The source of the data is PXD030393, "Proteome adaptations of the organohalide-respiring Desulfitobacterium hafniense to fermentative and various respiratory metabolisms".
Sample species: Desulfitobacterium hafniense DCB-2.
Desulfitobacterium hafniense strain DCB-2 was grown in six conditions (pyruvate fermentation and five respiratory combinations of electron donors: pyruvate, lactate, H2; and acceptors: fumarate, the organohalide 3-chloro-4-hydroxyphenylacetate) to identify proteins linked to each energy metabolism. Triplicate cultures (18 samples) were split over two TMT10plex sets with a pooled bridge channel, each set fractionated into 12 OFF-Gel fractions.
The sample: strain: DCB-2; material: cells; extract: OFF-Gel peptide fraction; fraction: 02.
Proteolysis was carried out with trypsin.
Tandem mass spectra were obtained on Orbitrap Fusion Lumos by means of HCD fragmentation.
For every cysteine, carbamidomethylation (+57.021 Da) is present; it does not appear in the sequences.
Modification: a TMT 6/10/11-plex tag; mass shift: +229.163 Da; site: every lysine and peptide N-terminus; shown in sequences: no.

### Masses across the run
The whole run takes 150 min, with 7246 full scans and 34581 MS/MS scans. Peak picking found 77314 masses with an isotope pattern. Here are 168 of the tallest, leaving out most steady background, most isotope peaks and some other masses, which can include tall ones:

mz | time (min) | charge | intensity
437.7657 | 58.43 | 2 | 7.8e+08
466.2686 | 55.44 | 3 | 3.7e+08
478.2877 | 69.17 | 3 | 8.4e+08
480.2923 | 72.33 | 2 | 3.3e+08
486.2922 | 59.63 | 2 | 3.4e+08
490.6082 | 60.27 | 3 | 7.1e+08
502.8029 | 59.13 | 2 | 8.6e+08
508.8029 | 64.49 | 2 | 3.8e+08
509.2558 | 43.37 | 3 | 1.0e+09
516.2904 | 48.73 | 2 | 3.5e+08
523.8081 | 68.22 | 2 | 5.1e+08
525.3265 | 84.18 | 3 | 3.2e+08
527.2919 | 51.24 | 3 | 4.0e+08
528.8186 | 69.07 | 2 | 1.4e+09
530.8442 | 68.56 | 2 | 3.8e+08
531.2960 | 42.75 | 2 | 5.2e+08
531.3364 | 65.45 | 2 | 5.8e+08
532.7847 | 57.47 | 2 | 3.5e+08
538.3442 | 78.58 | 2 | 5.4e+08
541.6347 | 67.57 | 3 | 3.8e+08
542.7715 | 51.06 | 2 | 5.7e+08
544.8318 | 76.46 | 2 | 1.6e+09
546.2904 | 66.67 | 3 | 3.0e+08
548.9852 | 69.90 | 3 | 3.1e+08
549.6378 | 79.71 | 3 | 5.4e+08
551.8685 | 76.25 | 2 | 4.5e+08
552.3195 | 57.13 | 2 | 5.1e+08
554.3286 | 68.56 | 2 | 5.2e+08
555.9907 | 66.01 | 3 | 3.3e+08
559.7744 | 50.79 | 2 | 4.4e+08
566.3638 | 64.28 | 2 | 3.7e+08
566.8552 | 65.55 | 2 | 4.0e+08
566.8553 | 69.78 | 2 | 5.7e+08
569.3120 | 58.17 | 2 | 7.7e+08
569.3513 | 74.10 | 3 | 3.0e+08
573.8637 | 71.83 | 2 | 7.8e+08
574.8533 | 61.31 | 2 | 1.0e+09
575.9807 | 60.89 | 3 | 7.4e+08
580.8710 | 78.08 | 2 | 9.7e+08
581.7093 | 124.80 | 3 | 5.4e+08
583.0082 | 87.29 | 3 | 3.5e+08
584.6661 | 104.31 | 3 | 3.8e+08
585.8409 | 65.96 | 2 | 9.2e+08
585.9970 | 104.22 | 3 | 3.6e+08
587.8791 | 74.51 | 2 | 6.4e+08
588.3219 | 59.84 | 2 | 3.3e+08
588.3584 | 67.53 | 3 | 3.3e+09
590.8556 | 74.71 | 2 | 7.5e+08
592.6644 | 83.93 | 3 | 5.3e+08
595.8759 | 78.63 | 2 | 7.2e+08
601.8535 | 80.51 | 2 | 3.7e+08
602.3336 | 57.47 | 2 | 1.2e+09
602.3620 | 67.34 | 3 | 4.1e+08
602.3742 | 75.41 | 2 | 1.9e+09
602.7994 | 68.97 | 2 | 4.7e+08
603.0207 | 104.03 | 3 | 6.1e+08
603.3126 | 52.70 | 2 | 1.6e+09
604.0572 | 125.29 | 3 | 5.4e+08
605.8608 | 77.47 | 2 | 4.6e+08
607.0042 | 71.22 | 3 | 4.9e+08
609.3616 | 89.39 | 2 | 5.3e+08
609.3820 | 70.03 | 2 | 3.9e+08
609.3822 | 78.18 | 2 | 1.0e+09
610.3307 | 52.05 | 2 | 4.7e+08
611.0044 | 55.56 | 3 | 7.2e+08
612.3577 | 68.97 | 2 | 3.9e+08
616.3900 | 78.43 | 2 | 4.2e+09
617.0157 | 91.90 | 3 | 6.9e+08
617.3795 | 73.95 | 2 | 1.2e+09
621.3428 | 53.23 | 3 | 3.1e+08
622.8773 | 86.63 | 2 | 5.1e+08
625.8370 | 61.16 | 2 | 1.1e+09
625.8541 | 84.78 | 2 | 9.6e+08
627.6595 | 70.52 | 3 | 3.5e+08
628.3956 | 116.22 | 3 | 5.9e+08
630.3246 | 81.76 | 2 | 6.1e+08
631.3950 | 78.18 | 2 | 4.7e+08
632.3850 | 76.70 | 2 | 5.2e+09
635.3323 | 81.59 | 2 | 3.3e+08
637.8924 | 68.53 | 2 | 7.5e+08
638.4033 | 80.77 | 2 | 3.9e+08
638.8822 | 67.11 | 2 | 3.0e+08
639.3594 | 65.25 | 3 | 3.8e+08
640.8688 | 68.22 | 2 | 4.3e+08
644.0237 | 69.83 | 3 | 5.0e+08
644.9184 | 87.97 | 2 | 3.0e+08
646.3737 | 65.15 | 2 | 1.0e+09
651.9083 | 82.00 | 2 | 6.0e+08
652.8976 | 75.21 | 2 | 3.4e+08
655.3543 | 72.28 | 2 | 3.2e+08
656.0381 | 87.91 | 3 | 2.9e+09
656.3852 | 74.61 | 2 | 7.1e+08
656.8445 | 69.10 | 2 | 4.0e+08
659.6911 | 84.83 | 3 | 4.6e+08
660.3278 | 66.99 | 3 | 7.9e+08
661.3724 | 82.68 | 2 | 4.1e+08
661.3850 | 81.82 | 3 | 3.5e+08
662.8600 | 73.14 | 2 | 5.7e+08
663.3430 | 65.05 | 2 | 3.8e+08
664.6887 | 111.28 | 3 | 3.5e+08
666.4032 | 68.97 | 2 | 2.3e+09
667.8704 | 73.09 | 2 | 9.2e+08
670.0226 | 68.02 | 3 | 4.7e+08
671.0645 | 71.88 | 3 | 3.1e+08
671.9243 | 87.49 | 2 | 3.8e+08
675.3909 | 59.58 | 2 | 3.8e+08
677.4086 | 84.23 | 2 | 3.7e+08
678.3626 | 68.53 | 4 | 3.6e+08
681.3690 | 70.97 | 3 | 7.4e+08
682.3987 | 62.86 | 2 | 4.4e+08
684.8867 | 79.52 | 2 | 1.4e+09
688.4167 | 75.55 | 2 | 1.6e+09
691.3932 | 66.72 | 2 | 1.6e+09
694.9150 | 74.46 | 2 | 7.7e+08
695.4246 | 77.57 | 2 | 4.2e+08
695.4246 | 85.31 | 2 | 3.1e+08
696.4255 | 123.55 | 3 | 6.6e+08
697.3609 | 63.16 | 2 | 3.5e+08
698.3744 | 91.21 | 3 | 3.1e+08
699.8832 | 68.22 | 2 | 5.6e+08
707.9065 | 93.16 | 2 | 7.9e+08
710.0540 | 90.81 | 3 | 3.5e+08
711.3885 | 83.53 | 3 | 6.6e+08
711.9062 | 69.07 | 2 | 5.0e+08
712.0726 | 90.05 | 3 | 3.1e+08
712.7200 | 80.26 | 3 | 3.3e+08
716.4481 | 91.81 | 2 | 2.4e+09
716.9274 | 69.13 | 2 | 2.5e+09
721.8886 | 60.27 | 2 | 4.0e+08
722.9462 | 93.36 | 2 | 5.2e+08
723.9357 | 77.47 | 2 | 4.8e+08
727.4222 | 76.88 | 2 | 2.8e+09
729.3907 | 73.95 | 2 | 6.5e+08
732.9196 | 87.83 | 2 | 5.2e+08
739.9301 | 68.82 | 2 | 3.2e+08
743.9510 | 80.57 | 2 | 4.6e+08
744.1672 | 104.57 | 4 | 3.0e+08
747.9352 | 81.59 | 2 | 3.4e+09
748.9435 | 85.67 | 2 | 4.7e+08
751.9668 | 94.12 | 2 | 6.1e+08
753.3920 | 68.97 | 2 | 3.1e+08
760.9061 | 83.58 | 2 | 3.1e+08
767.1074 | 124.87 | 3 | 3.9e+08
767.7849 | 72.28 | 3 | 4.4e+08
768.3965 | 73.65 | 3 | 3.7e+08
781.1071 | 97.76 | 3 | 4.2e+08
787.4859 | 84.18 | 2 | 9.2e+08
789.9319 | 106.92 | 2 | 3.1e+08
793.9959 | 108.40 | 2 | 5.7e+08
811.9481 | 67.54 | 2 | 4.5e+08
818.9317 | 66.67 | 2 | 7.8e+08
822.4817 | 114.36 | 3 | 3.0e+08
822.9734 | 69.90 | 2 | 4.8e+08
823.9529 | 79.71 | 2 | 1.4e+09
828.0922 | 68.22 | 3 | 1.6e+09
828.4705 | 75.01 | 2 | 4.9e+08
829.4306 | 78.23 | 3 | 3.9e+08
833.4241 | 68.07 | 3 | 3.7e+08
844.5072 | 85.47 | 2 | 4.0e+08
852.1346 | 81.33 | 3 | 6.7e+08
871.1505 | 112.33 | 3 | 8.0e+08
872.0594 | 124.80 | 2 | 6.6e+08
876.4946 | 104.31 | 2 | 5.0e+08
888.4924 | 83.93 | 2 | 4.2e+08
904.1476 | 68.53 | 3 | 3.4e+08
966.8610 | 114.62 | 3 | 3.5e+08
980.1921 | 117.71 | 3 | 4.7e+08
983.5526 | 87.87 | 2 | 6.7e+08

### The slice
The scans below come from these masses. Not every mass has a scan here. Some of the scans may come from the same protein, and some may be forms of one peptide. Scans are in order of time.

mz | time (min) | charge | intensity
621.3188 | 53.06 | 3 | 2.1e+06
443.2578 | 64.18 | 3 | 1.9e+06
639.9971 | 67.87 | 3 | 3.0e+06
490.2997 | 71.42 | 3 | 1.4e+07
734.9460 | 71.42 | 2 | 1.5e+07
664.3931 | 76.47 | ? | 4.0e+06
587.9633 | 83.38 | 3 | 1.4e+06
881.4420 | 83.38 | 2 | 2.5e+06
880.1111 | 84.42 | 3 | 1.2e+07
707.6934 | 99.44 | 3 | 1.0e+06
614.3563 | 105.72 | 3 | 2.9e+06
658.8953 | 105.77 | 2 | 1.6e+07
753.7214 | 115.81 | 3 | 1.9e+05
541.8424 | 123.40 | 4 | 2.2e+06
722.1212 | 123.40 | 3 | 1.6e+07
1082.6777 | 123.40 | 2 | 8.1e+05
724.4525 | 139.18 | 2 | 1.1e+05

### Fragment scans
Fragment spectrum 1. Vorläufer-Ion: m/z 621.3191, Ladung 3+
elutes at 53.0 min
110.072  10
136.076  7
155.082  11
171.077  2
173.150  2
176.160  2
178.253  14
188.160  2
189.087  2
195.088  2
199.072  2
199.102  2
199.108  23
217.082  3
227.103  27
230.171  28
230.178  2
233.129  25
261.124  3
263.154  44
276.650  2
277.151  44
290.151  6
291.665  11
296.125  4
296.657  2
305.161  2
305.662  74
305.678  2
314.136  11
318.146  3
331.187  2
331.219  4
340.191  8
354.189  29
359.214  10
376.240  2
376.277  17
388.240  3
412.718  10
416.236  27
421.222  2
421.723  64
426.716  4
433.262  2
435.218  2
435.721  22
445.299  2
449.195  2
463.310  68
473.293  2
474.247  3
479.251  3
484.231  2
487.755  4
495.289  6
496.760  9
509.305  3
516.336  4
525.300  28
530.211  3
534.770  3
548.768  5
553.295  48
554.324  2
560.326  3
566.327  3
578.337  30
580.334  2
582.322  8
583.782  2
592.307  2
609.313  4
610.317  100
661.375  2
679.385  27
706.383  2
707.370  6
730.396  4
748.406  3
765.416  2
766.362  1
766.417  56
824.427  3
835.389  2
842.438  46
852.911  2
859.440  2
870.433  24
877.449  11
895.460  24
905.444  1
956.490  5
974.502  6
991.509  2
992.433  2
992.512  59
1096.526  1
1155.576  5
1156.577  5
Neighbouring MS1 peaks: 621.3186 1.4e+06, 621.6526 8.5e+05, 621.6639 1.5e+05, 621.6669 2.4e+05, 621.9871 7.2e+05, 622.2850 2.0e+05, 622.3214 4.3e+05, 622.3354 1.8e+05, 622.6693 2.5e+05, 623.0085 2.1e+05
Explained peaks: 376.277 [y1 +K], 463.310 [y2 +S], 578.337 [y3 +D], 679.385 [y4 +T], 766.417 [y5 +S], 895.460 [y6 +E], 992.512 [y7 +P], 496.760 [y7^2], 1155.576 [y8 +Y], 359.214 [b1 +E], 416.236 [b2 +G], 553.295 [b3 +H], 277.151 [b3^2], 610.317 [b4 +G], 305.662 [b4^2], 707.370 [b5 +P], 354.189 [b5^2], 870.433 [b6 +Y], 435.721 [b6^2], 1096.526 [b8 +PE], 548.768 [b8^2], 445.299 [y2-H2O], 560.326 [y3-H2O], 661.375 [y4-H2O], 331.187 [y4-H2O^2], 748.406 [y5-H2O], 877.449 [y6-H2O], 974.502 [y7-H2O], 487.755 [y7-H2O^2], 592.307 [b4-H2O], 296.657 [b4-H2O^2], 426.716 [b6-H2O^2], 331.219 [a1], 388.240 [a2], 525.300 [a3], 582.322 [a4], 842.438 [a6], 155.082 [internal-GP], 171.077 [internal-ST-H2O], 189.087 [internal-ST], 195.088 [internal-GH], 199.072 [internal-ES-H2O], 199.108 [internal-PE-CO], 217.082 [internal-ES], 227.103 [internal-PE], 233.129 [internal-PY-CO], 261.124 [internal-PY], 296.125 [internal-PES-H2O], 314.136 [internal-PES], 318.146 [internal-GPY], 530.211 [internal-PESTD], 110.072 [H immonium], 136.076 [Y immonium], 230.171 [cleaved tag], 1156.577 [y8 isotope]
Call: EGHGPYPESTDSK
Certainty: near certain
Lower-ranked matches: none close
From: NERD domain protein (Dhaf_2594, B8FVB2)

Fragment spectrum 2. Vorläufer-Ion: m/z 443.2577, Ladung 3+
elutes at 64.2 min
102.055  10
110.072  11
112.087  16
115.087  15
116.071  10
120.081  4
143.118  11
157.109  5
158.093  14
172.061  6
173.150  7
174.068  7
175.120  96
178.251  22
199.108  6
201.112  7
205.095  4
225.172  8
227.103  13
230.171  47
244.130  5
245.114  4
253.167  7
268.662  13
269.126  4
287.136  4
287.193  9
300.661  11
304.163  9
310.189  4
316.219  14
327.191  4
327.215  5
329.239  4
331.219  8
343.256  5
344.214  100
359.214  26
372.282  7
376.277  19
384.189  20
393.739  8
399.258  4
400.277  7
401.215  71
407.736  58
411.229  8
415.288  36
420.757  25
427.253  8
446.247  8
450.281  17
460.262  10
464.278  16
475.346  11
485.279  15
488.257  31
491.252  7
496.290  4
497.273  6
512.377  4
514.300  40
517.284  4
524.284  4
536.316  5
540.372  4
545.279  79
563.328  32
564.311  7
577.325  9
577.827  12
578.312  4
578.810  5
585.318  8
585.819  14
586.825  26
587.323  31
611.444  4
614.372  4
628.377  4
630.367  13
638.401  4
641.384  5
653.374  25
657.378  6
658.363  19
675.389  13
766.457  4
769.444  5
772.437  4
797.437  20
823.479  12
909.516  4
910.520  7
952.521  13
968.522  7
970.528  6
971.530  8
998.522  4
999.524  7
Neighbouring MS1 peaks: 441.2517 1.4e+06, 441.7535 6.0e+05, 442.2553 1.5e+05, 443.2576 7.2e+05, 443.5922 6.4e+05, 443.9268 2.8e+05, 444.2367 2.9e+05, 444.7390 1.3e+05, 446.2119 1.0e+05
Explained peaks: 175.120 [y1 +R], 304.163 [y2 +E], 401.215 [y3 +P], 201.112 [y3^2], 514.300 [y4 +L], 420.757 [y7^2 +GIR], 485.279 [y8^2 +E], 359.214 [b1 +E], 488.257 [b2 +E], 545.279 [b3 +G], 658.363 [b4 +I], 407.736 [b5^2 +R], 464.278 [b6^2 +L], 577.325 [b8^2 +PE], 157.109 [y1-H2O], 158.093 [y1-NH3], 287.136 [y2-NH3], 384.189 [y3-NH3], 496.290 [y4-H2O], 497.273 [y4-NH3], 653.374 [y5-NH3], 327.191 [y5-NH3^2], 766.457 [y6-NH3], 823.479 [y7-NH3], 952.521 [y8-NH3], 797.437 [b5-NH3], 910.520 [b6-NH3], 331.219 [a1], 460.262 [a2], 517.284 [a3], 630.367 [a4], 199.108 [internal-PE-CO], 227.103 [internal-PE], 327.215 [internal-GIR], 102.055 [E immonium], 112.087 [R-NH3 immonium], 230.171 [cleaved tag], 577.827 [b8^2 isotope]
Call: EEGIRLPER
Certainty: near certain
Lower-ranked matches: none close
From: Cobyrinate a,c-diamide synthase (cbiA, B8G244)

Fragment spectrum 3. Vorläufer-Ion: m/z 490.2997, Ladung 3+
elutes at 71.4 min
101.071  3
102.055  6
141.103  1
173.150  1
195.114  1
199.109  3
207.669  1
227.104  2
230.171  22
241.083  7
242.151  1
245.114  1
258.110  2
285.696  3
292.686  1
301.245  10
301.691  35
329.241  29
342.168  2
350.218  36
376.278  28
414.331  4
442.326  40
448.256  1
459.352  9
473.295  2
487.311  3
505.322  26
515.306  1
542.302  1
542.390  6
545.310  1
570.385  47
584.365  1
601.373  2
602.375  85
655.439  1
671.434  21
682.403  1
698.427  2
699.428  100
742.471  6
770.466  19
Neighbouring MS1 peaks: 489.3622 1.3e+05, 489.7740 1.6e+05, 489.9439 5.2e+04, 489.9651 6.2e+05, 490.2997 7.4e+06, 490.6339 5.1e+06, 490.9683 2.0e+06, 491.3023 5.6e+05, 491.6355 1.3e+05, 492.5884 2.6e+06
Explained peaks: 376.278 [y1 +K], 505.322 [y2 +E], 602.375 [y3 +P], 301.691 [y3^2], 350.218 [y4^2 +P], 329.241 [b1 +V], 442.326 [b2 +I], 570.385 [b3 +Q], 699.428 [b4 +E], 770.466 [b5 +A], 487.311 [y2-H2O], 584.365 [y3-H2O], 292.686 [y3-H2O^2], 682.403 [b4-NH3], 301.245 [a1], 414.331 [a2], 542.390 [a3], 671.434 [a4], 742.471 [a5], 195.114 [internal-PP], 199.109 [internal-PE-CO], 227.104 [internal-PE], 242.151 [internal-IQ], 258.110 [internal-QE], 101.071 [Q immonium], 102.055 [E immonium], 230.171 [cleaved tag]
Call: VIQEAPPEK
Certainty: near certain
Lower-ranked matches: none close
From: Cobyrinate a,c-diamide synthase (cbiA, B8G244)

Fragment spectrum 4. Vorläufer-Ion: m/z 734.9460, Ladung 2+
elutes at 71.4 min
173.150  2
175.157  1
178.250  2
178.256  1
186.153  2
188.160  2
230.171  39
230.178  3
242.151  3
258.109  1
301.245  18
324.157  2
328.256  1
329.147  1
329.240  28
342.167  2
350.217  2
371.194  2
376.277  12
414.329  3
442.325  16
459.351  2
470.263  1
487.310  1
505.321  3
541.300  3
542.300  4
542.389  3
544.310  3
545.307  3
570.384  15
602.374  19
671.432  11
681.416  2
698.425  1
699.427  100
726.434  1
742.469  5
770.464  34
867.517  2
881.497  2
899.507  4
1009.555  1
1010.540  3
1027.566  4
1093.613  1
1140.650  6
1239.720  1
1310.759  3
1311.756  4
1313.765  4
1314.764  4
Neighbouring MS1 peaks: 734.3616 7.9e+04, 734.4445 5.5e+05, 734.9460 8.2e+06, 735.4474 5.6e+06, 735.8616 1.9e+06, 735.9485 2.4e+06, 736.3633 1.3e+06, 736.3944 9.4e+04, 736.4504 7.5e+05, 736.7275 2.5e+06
Same neutral mass as scan 3, at another charge and at about the same time. The peaks in common include that scan's b2, b3, b4, b5, y1, y2, y3 and y4^2.
Explained peaks: 376.277 [y1 +K], 505.321 [y2 +E], 602.374 [y3 +P], 350.217 [y4^2 +P], 899.507 [y6 +EA], 1027.566 [y7 +Q], 1140.650 [y8 +I], 329.240 [b1 +V], 442.325 [b2 +I], 570.384 [b3 +Q], 699.427 [b4 +E], 770.464 [b5 +A], 867.517 [b6 +P], 1093.613 [b8 +PE], 487.310 [y2-H2O], 881.497 [y6-H2O], 1009.555 [y7-H2O], 1010.540 [y7-NH3], 681.416 [b4-H2O], 301.245 [a1], 414.329 [a2], 542.389 [a3], 671.432 [a4], 742.469 [a5], 726.434 [precursor-NH3^2], 242.151 [internal-IQ], 258.109 [internal-QE], 324.157 [internal-PPE], 329.147 [internal-QEA], 371.194 [internal-IQE], 230.171 [cleaved tag]
Call: VIQEAPPEK
Certainty: near certain
Lower-ranked matches: none close
From: Cobyrinate a,c-diamide synthase (cbiA, B8G244)

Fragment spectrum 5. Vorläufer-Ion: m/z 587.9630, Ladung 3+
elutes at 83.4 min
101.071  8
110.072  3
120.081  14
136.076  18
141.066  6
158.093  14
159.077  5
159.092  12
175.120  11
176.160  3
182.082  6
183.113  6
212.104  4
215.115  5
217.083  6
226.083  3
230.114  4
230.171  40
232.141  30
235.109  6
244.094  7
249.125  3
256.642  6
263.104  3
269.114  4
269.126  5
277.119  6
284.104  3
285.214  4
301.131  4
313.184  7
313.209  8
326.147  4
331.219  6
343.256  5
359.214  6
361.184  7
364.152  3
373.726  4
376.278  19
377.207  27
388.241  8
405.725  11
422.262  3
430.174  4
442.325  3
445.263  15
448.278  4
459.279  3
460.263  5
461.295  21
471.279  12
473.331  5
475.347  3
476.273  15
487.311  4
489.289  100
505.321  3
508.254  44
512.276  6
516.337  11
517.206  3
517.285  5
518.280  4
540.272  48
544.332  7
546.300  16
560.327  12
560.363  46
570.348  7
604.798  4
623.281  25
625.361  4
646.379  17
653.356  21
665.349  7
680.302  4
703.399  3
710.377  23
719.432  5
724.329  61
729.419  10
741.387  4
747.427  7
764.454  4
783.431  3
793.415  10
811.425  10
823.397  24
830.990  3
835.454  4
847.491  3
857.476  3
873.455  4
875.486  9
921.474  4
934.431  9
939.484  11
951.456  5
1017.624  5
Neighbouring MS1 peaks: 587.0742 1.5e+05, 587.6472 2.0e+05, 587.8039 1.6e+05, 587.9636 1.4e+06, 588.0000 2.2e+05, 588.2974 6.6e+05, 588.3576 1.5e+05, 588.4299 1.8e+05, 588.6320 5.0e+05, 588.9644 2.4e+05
Explained peaks: 175.120 [y1 +R], 232.141 [y2 +G], 361.184 [y3 +E], 508.254 [y4 +F], 623.281 [y5 +D], 724.329 [y6 +T], 823.397 [y7 +V], 951.456 [y8 +Q], 377.207 [b1 +M(ox)], 540.272 [b2 +Y], 653.356 [b3 +L], 710.377 [b4 +G], 811.425 [b5 +T], 939.484 [b6 +Q], 158.093 [y1-NH3], 215.115 [y2-NH3], 934.431 [y8-NH3], 476.273 [b2-CH4SO], 646.379 [b4-CH4SO], 747.427 [b5-CH4SO], 793.415 [b5-H2O], 875.486 [b6-CH4SO], 921.474 [b6-H2O], 512.276 [a2], 625.361 [a3], 783.431 [a5], 364.152 [internal-TDF], 101.071 [Q immonium], 120.081 [F immonium], 136.076 [Y immonium], 230.171 [cleaved tag]
Call: M(ox)YLGTQVTDFEGR
Certainty: near certain
Lower-ranked matches: none close
From: Cobyrinate a,c-diamide synthase (cbiA, B8G244)

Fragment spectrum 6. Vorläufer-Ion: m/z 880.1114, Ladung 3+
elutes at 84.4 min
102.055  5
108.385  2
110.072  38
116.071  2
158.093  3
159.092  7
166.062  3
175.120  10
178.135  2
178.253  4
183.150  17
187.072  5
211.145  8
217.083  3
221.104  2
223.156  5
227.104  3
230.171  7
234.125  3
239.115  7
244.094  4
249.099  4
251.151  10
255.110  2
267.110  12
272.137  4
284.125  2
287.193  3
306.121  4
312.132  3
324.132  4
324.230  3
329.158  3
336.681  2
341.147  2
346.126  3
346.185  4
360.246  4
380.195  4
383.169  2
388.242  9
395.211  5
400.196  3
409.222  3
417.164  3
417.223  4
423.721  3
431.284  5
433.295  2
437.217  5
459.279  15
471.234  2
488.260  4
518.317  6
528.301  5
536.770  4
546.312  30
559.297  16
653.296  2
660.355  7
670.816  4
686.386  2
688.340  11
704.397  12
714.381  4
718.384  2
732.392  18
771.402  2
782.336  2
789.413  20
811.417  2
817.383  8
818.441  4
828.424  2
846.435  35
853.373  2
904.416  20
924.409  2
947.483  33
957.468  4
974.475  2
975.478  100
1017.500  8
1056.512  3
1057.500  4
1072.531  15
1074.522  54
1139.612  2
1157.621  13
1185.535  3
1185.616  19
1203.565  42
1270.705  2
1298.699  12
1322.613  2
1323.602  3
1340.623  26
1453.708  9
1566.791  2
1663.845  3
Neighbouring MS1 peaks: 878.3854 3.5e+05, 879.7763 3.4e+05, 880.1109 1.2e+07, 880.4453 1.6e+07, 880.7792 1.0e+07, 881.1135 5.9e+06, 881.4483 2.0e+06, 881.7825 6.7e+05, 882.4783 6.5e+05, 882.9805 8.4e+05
Explained peaks: 175.120 [y1 +R], 346.185 [y3 +GN], 417.223 [y4 +A], 488.260 [y5 +A], 559.297 [y6 +A], 688.340 [y7 +E], 817.383 [y8 +E], 904.416 [y9 +S], 1017.500 [y10 +L], 1074.522 [y11 +G], 1203.565 [y12 +E], 1340.623 [y13 +H], 670.816 [y13^2], 1453.708 [y14 +L], 1566.791 [y15 +I], 1663.845 [y16 +P], 287.193 [b1 +G], 388.242 [b2 +T], 459.279 [b3 +A], 546.312 [b4 +S], 732.392 [b5 +W], 789.413 [b6 +G], 846.435 [b7 +G], 975.478 [b8 +E], 1072.531 [b9 +P], 1185.616 [b10 +I], 1298.699 [b11 +L], 718.384 [b12^2 +H], 811.417 [b14^2 +EG], 158.093 [y1-NH3], 272.137 [y2-NH3], 329.158 [y3-NH3], 400.196 [y4-NH3], 471.234 [y5-NH3], 1056.512 [y11-H2O], 1057.500 [y11-NH3], 1322.613 [y13-H2O], 1323.602 [y13-NH3], 528.301 [b4-H2O], 714.381 [b5-H2O], 771.402 [b6-H2O], 828.424 [b7-H2O], 957.468 [b8-H2O], 360.246 [a2], 431.284 [a3], 518.317 [a4], 704.397 [a5], 818.441 [a7], 947.483 [a8], 1157.621 [a10], 1270.705 [a11], 183.150 [internal-PI-CO], 187.072 [internal-GE], 211.145 [internal-PI], 217.083 [internal-SE], 223.156 [internal-LH-CO], 227.104 [internal-EP], 239.115 [internal-HE-CO], 244.094 [internal-GGE], 249.099 [internal-HE-H2O], 251.151 [internal-LH], 267.110 [internal-HE], 284.125 [internal-GEP], 306.121 [internal-HEG-H2O], 324.132 [internal-HEG], 324.230 [internal-PIL], 341.147 [internal-GGEP], 346.126 [internal-SEE], 380.195 [internal-LHE], 417.164 [internal-SEEA], 437.217 [internal-LHEG], 102.055 [E immonium], 110.072 [H immonium], 159.092 [W immonium], 230.171 [cleaved tag]
Call: GTASWGGEPILHEGLSEEAAAGNR
Certainty: near certain
Lower-ranked matches: none close
From: Cobyrinate a,c-diamide synthase (cbiA, B8G244)

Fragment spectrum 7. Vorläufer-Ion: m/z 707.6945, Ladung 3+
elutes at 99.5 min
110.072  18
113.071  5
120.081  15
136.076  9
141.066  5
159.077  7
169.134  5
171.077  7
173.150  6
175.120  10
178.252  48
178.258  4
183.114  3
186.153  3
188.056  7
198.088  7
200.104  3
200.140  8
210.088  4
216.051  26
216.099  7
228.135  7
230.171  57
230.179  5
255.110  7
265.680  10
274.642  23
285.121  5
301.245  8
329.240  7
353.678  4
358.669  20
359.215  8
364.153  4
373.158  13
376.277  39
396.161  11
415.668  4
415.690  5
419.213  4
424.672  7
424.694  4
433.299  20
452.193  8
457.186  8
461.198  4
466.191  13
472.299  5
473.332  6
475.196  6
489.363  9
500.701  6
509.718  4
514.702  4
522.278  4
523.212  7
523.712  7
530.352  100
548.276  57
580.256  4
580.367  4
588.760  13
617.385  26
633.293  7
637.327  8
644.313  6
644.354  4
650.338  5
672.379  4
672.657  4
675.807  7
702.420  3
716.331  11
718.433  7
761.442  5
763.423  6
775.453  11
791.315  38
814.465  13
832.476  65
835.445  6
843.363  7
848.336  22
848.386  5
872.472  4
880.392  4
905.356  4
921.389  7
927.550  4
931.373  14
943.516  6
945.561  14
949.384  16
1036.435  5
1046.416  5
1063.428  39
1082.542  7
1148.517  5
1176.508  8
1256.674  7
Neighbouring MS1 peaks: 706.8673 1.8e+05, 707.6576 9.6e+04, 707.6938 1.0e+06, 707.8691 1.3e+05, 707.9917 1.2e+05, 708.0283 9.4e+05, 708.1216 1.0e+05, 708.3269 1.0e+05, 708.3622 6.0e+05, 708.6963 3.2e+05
Explained peaks: no assignments
Call: no peptide assigned

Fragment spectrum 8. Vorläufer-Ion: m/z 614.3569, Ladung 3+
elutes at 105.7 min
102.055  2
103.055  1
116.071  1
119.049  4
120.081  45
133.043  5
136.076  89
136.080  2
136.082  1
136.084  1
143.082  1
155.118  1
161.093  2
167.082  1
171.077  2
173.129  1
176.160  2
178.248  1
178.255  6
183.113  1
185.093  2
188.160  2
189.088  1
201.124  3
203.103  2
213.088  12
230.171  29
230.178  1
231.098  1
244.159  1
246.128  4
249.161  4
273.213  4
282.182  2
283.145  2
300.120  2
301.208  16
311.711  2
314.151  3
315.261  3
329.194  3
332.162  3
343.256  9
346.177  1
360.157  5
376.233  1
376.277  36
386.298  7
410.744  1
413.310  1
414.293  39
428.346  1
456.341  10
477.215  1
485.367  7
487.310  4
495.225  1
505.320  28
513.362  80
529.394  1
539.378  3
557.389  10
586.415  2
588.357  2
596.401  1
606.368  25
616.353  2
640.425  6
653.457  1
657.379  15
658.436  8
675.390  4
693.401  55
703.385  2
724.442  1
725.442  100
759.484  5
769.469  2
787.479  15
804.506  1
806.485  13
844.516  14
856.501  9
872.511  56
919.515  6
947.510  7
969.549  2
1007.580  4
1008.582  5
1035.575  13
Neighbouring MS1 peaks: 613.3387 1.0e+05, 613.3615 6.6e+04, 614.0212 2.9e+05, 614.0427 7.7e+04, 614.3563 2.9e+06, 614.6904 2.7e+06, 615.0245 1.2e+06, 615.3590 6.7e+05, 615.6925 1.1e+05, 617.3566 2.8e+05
Explained peaks: no assignments
Call: no peptide assigned

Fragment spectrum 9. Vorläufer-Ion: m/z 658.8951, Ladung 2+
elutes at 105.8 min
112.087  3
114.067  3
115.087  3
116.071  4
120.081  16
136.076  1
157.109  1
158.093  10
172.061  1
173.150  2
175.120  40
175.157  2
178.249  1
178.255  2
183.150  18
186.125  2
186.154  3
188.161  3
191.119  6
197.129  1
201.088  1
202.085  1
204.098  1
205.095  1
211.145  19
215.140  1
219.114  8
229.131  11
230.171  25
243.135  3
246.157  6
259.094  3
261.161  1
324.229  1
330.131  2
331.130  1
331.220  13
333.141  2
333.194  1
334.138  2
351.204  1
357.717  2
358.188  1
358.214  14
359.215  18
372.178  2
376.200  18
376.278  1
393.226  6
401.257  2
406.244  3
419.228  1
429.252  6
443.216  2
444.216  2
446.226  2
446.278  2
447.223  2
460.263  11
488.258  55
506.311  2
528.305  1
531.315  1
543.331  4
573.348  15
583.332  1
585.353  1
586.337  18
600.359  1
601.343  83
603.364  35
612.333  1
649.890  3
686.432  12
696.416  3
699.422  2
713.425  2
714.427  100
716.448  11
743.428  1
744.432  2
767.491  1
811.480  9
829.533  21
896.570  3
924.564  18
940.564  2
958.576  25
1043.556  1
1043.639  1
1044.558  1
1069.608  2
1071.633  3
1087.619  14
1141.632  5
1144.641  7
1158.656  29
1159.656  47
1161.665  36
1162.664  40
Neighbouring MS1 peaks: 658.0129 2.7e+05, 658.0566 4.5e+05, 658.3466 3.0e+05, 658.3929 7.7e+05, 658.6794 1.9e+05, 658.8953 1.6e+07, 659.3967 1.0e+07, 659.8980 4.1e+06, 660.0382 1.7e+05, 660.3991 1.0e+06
Explained peaks: 175.120 [y1 +R], 246.157 [y2 +A], 393.226 [y3 +F], 506.311 [y4 +I], 603.364 [y5 +P], 716.448 [y6 +I], 829.533 [y7 +L], 958.576 [y8 +E], 359.215 [b1 +E], 488.258 [b2 +E], 601.343 [b3 +L], 714.427 [b4 +I], 811.480 [b5 +P], 924.564 [b6 +I], 1071.633 [b7 +F], 157.109 [y1-H2O], 158.093 [y1-NH3], 229.131 [y2-NH3], 376.200 [y3-NH3], 586.337 [y5-NH3], 699.422 [y6-NH3], 940.564 [y8-H2O], 583.332 [b3-H2O], 696.416 [b4-H2O], 331.220 [a1], 460.263 [a2], 573.348 [a3], 686.432 [a4], 896.570 [a6], 1043.639 [a7], 649.890 [precursor-H2O^2], 183.150 [internal-IP-CO], 191.119 [internal-FA-CO], 211.145 [internal-IP], 215.140 [internal-EL-CO], 219.114 [internal-FA], 243.135 [internal-EL], 261.161 [internal-IF], 324.229 [internal-LIP], 358.214 [internal-PIF], 429.252 [internal-PIFA], 112.087 [R-NH3 immonium], 120.081 [F immonium], 230.171 [cleaved tag]
Call: EELIPIFAR
Certainty: near certain
Lower-ranked matches: none close
From: Cobyrinate a,c-diamide synthase (cbiA, B8G244)

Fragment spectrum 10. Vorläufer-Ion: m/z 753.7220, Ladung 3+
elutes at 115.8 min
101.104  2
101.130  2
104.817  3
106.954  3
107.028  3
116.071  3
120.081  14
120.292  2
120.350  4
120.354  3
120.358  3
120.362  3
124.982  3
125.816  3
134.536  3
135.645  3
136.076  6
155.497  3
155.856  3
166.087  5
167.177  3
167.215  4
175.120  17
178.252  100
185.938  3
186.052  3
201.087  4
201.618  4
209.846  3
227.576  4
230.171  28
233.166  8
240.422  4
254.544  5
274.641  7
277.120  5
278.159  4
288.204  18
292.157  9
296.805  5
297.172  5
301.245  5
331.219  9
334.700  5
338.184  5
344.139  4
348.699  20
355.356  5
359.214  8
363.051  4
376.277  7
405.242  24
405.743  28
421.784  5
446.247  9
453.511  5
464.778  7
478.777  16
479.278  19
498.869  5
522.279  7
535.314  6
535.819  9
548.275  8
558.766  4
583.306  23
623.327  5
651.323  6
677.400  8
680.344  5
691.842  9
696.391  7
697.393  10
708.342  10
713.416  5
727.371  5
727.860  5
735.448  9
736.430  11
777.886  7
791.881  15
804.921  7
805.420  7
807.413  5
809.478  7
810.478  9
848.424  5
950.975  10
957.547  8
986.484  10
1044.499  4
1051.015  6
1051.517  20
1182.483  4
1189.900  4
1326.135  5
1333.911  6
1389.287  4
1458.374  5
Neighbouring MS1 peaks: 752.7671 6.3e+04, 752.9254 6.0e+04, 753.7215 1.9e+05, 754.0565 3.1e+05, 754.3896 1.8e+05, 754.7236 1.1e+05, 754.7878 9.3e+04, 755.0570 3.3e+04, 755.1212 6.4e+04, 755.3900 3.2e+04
Explained peaks: no assignments
Call: unidentified

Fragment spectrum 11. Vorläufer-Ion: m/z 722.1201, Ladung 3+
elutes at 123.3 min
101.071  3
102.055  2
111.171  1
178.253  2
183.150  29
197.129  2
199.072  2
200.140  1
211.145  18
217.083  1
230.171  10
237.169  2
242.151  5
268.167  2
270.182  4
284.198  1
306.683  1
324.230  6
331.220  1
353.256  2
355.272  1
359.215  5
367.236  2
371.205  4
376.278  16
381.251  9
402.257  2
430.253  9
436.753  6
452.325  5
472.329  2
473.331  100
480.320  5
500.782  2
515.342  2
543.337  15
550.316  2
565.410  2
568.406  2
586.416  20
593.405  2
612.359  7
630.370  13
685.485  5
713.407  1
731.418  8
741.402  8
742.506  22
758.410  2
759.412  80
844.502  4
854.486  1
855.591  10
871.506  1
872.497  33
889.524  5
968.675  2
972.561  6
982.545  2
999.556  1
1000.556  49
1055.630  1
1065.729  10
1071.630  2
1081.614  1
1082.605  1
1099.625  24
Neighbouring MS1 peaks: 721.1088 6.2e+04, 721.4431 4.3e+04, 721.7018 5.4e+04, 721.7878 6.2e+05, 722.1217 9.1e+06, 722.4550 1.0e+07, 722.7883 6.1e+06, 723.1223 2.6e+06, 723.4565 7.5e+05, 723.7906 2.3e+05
Explained peaks: 376.278 [y1 +K], 473.331 [y2 +P], 237.169 [y2^2], 586.416 [y3 +L], 685.485 [y4 +V], 742.506 [y5 +G], 855.591 [y6 +L], 968.675 [y7 +I], 1065.729 [y8 +P], 359.215 [b1 +E], 430.253 [b2 +A], 543.337 [b3 +L], 630.370 [b4 +S], 759.412 [b5 +E], 872.497 [b6 +I], 1000.556 [b7 +Q], 1099.625 [b8 +V], 568.406 [y3-H2O], 612.359 [b4-H2O], 741.402 [b5-H2O], 854.486 [b6-H2O], 982.545 [b7-H2O], 1081.614 [b8-H2O], 1082.605 [b8-NH3], 331.220 [a1], 402.257 [a2], 515.342 [a3], 731.418 [a5], 844.502 [a6], 972.561 [a7], 1071.630 [a8], 183.150 [internal-PI-CO], 197.129 [internal-VP], 199.072 [internal-SE-H2O], 211.145 [internal-PI], 217.083 [internal-SE], 242.151 [internal-IQ], 270.182 [internal-LGV], 284.198 [internal-ILG], 324.230 [internal-PIL], 367.236 [internal-GVLP], 381.251 [internal-PILG], 480.320 [internal-PILGV], 593.405 [internal-PILGVL], 101.071 [Q immonium], 102.055 [E immonium], 230.171 [cleaved tag]
Call: EALSEIQVPILGVLPK
Certainty: near certain
Lower-ranked matches: none close
From: Cobyrinate a,c-diamide synthase (cbiA, B8G244)

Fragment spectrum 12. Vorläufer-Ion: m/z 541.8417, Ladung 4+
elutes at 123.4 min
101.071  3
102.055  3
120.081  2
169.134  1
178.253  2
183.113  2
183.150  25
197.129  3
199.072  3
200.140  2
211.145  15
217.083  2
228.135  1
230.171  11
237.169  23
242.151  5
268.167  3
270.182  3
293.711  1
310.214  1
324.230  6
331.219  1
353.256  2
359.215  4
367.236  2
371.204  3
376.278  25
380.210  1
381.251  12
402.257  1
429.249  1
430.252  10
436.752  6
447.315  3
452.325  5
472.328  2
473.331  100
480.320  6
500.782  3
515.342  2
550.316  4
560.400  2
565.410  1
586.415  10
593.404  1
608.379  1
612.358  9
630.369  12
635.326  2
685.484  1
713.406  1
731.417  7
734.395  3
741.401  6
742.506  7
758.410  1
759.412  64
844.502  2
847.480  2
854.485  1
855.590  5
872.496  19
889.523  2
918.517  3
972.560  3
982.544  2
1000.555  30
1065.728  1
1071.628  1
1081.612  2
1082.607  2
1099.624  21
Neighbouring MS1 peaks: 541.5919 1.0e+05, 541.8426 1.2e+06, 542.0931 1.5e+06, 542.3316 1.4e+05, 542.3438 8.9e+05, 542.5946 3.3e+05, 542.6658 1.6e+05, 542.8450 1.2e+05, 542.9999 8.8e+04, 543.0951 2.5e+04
The same neutral mass as scan 11, in a different charge state and at about the same time. Shared peaks include scan 11's y1, y2, y2^2, y3, y4, y5, y6 and y8.
Explained peaks: 376.278 [y1 +K], 473.331 [y2 +P], 237.169 [y2^2], 586.415 [y3 +L], 293.711 [y3^2], 685.484 [y4 +V], 742.506 [y5 +G], 855.590 [y6 +L], 1065.728 [y8 +PI], 359.215 [b1 +E], 430.252 [b2 +A], 630.369 [b4 +LS], 759.412 [b5 +E], 872.496 [b6 +I], 1000.555 [b7 +Q], 1099.624 [b8 +V], 612.358 [b4-H2O], 741.401 [b5-H2O], 854.485 [b6-H2O], 982.544 [b7-H2O], 1081.612 [b8-H2O], 1082.607 [b8-NH3], 331.219 [a1], 402.257 [a2], 515.342 [a3], 731.417 [a5], 844.502 [a6], 972.560 [a7], 1071.628 [a8], 169.134 [internal-VP-CO], 183.150 [internal-PI-CO], 197.129 [internal-VP], 199.072 [internal-SE-H2O], 200.140 [internal-QV-CO], 211.145 [internal-PI], 217.083 [internal-SE], 228.135 [internal-QV], 242.151 [internal-IQ], 270.182 [internal-LGV], 310.214 [internal-VPI], 324.230 [internal-PIL], 367.236 [internal-GVLP], 381.251 [internal-PILG], 480.320 [internal-PILGV], 593.404 [internal-PILGVL], 101.071 [Q immonium], 102.055 [E immonium], 230.171 [cleaved tag]
Call: EALSEIQVPILGVLPK
Certainty: near certain
Lower-ranked matches: none close
From: Cobyrinate a,c-diamide synthase (cbiA, B8G244)

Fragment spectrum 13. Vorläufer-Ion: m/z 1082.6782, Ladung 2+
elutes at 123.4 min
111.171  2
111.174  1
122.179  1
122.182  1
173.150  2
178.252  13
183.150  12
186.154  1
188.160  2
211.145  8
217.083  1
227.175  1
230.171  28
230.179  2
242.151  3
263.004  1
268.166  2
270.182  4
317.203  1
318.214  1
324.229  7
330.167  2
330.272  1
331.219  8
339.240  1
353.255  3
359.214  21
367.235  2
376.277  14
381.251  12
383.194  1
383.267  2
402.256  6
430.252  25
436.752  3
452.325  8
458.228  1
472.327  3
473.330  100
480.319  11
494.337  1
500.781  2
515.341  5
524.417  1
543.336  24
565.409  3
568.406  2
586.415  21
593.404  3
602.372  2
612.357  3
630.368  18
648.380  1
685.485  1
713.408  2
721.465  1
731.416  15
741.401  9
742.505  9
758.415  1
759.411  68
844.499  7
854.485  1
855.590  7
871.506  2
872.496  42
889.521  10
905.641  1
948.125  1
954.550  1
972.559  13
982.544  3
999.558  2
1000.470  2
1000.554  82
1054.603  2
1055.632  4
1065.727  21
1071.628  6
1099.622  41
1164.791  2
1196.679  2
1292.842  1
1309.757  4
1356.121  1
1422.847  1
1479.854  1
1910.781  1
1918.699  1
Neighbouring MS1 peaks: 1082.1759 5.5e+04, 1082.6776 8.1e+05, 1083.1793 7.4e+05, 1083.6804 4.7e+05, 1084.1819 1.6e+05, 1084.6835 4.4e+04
Same neutral mass as scan 11, at another charge and at about the same time. Shared peaks include scan 11's b8, y1, y2, y3, y4, y5, y6 and y8.
Explained peaks: 376.277 [y1 +K], 473.330 [y2 +P], 586.415 [y3 +L], 685.485 [y4 +V], 742.505 [y5 +G], 855.590 [y6 +L], 1065.727 [y8 +PI], 1164.791 [y9 +V], 359.214 [b1 +E], 430.252 [b2 +A], 543.336 [b3 +L], 630.368 [b4 +S], 759.411 [b5 +E], 872.496 [b6 +I], 1000.554 [b7 +Q], 1099.622 [b8 +V], 1196.679 [b9 +P], 1309.757 [b10 +I], 1422.847 [b11 +L], 568.406 [y3-H2O], 612.357 [b4-H2O], 741.401 [b5-H2O], 854.485 [b6-H2O], 982.544 [b7-H2O], 331.219 [a1], 402.256 [a2], 515.341 [a3], 602.372 [a4], 731.416 [a5], 844.499 [a6], 972.559 [a7], 1071.628 [a8], 183.150 [internal-PI-CO], 211.145 [internal-PI], 217.083 [internal-SE], 227.175 [internal-IL], 242.151 [internal-IQ], 270.182 [internal-LGV], 324.229 [internal-PIL], 330.167 [internal-LSE], 367.235 [internal-GVLP], 381.251 [internal-PILG], 383.267 [internal-ILGV], 458.228 [internal-SEIQ], 480.319 [internal-PILGV], 593.404 [internal-PILGVL], 230.171 [cleaved tag]
Call: EALSEIQVPILGVLPK
Certainty: near certain
Lower-ranked matches: none close
From: Cobyrinate a,c-diamide synthase (cbiA, B8G244)

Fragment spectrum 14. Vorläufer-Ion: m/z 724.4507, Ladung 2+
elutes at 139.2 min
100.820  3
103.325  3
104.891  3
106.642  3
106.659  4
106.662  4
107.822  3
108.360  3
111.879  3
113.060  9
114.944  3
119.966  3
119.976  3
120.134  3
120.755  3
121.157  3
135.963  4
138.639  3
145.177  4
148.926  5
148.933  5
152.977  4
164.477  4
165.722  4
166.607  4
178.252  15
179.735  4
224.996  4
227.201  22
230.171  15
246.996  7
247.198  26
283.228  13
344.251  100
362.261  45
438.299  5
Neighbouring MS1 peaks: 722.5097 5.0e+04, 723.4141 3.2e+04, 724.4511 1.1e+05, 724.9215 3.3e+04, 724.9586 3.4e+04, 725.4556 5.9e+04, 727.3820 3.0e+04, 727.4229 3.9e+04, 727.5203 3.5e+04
Explained peaks: no assignments
Call: unidentified

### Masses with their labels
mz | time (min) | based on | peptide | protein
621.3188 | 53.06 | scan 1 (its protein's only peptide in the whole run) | EGHGPYPESTDSK | NERD domain protein (B8FVB2) (rests on one peptide)
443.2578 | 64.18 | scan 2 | EEGIRLPER | cbiA
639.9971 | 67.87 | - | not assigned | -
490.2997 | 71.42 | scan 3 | VIQEAPPEK | cbiA
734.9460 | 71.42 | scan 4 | VIQEAPPEK | cbiA
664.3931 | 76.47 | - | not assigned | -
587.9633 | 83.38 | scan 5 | M(ox)YLGTQVTDFEGR | cbiA
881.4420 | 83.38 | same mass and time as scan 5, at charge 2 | M(ox)YLGTQVTDFEGR | cbiA
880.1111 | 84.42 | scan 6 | GTASWGGEPILHEGLSEEAAAGNR | cbiA
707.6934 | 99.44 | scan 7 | not assigned | -
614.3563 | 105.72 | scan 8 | not assigned | -
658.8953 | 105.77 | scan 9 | EELIPIFAR | cbiA
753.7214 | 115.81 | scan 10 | not assigned | -
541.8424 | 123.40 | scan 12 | EALSEIQVPILGVLPK | cbiA
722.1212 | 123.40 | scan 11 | EALSEIQVPILGVLPK | cbiA
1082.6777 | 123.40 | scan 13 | EALSEIQVPILGVLPK | cbiA
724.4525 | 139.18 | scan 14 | not assigned | -

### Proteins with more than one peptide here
- Scans 2, 3, 4, 5, 6, 9, 11, 12 and 13: 6 peptides of Cobyrinate a,c-diamide synthase (cbiA, B8G244). These scans cover residues 71-79, 166-190, 231-239, 250-273 and 366-378 of its 488 residues.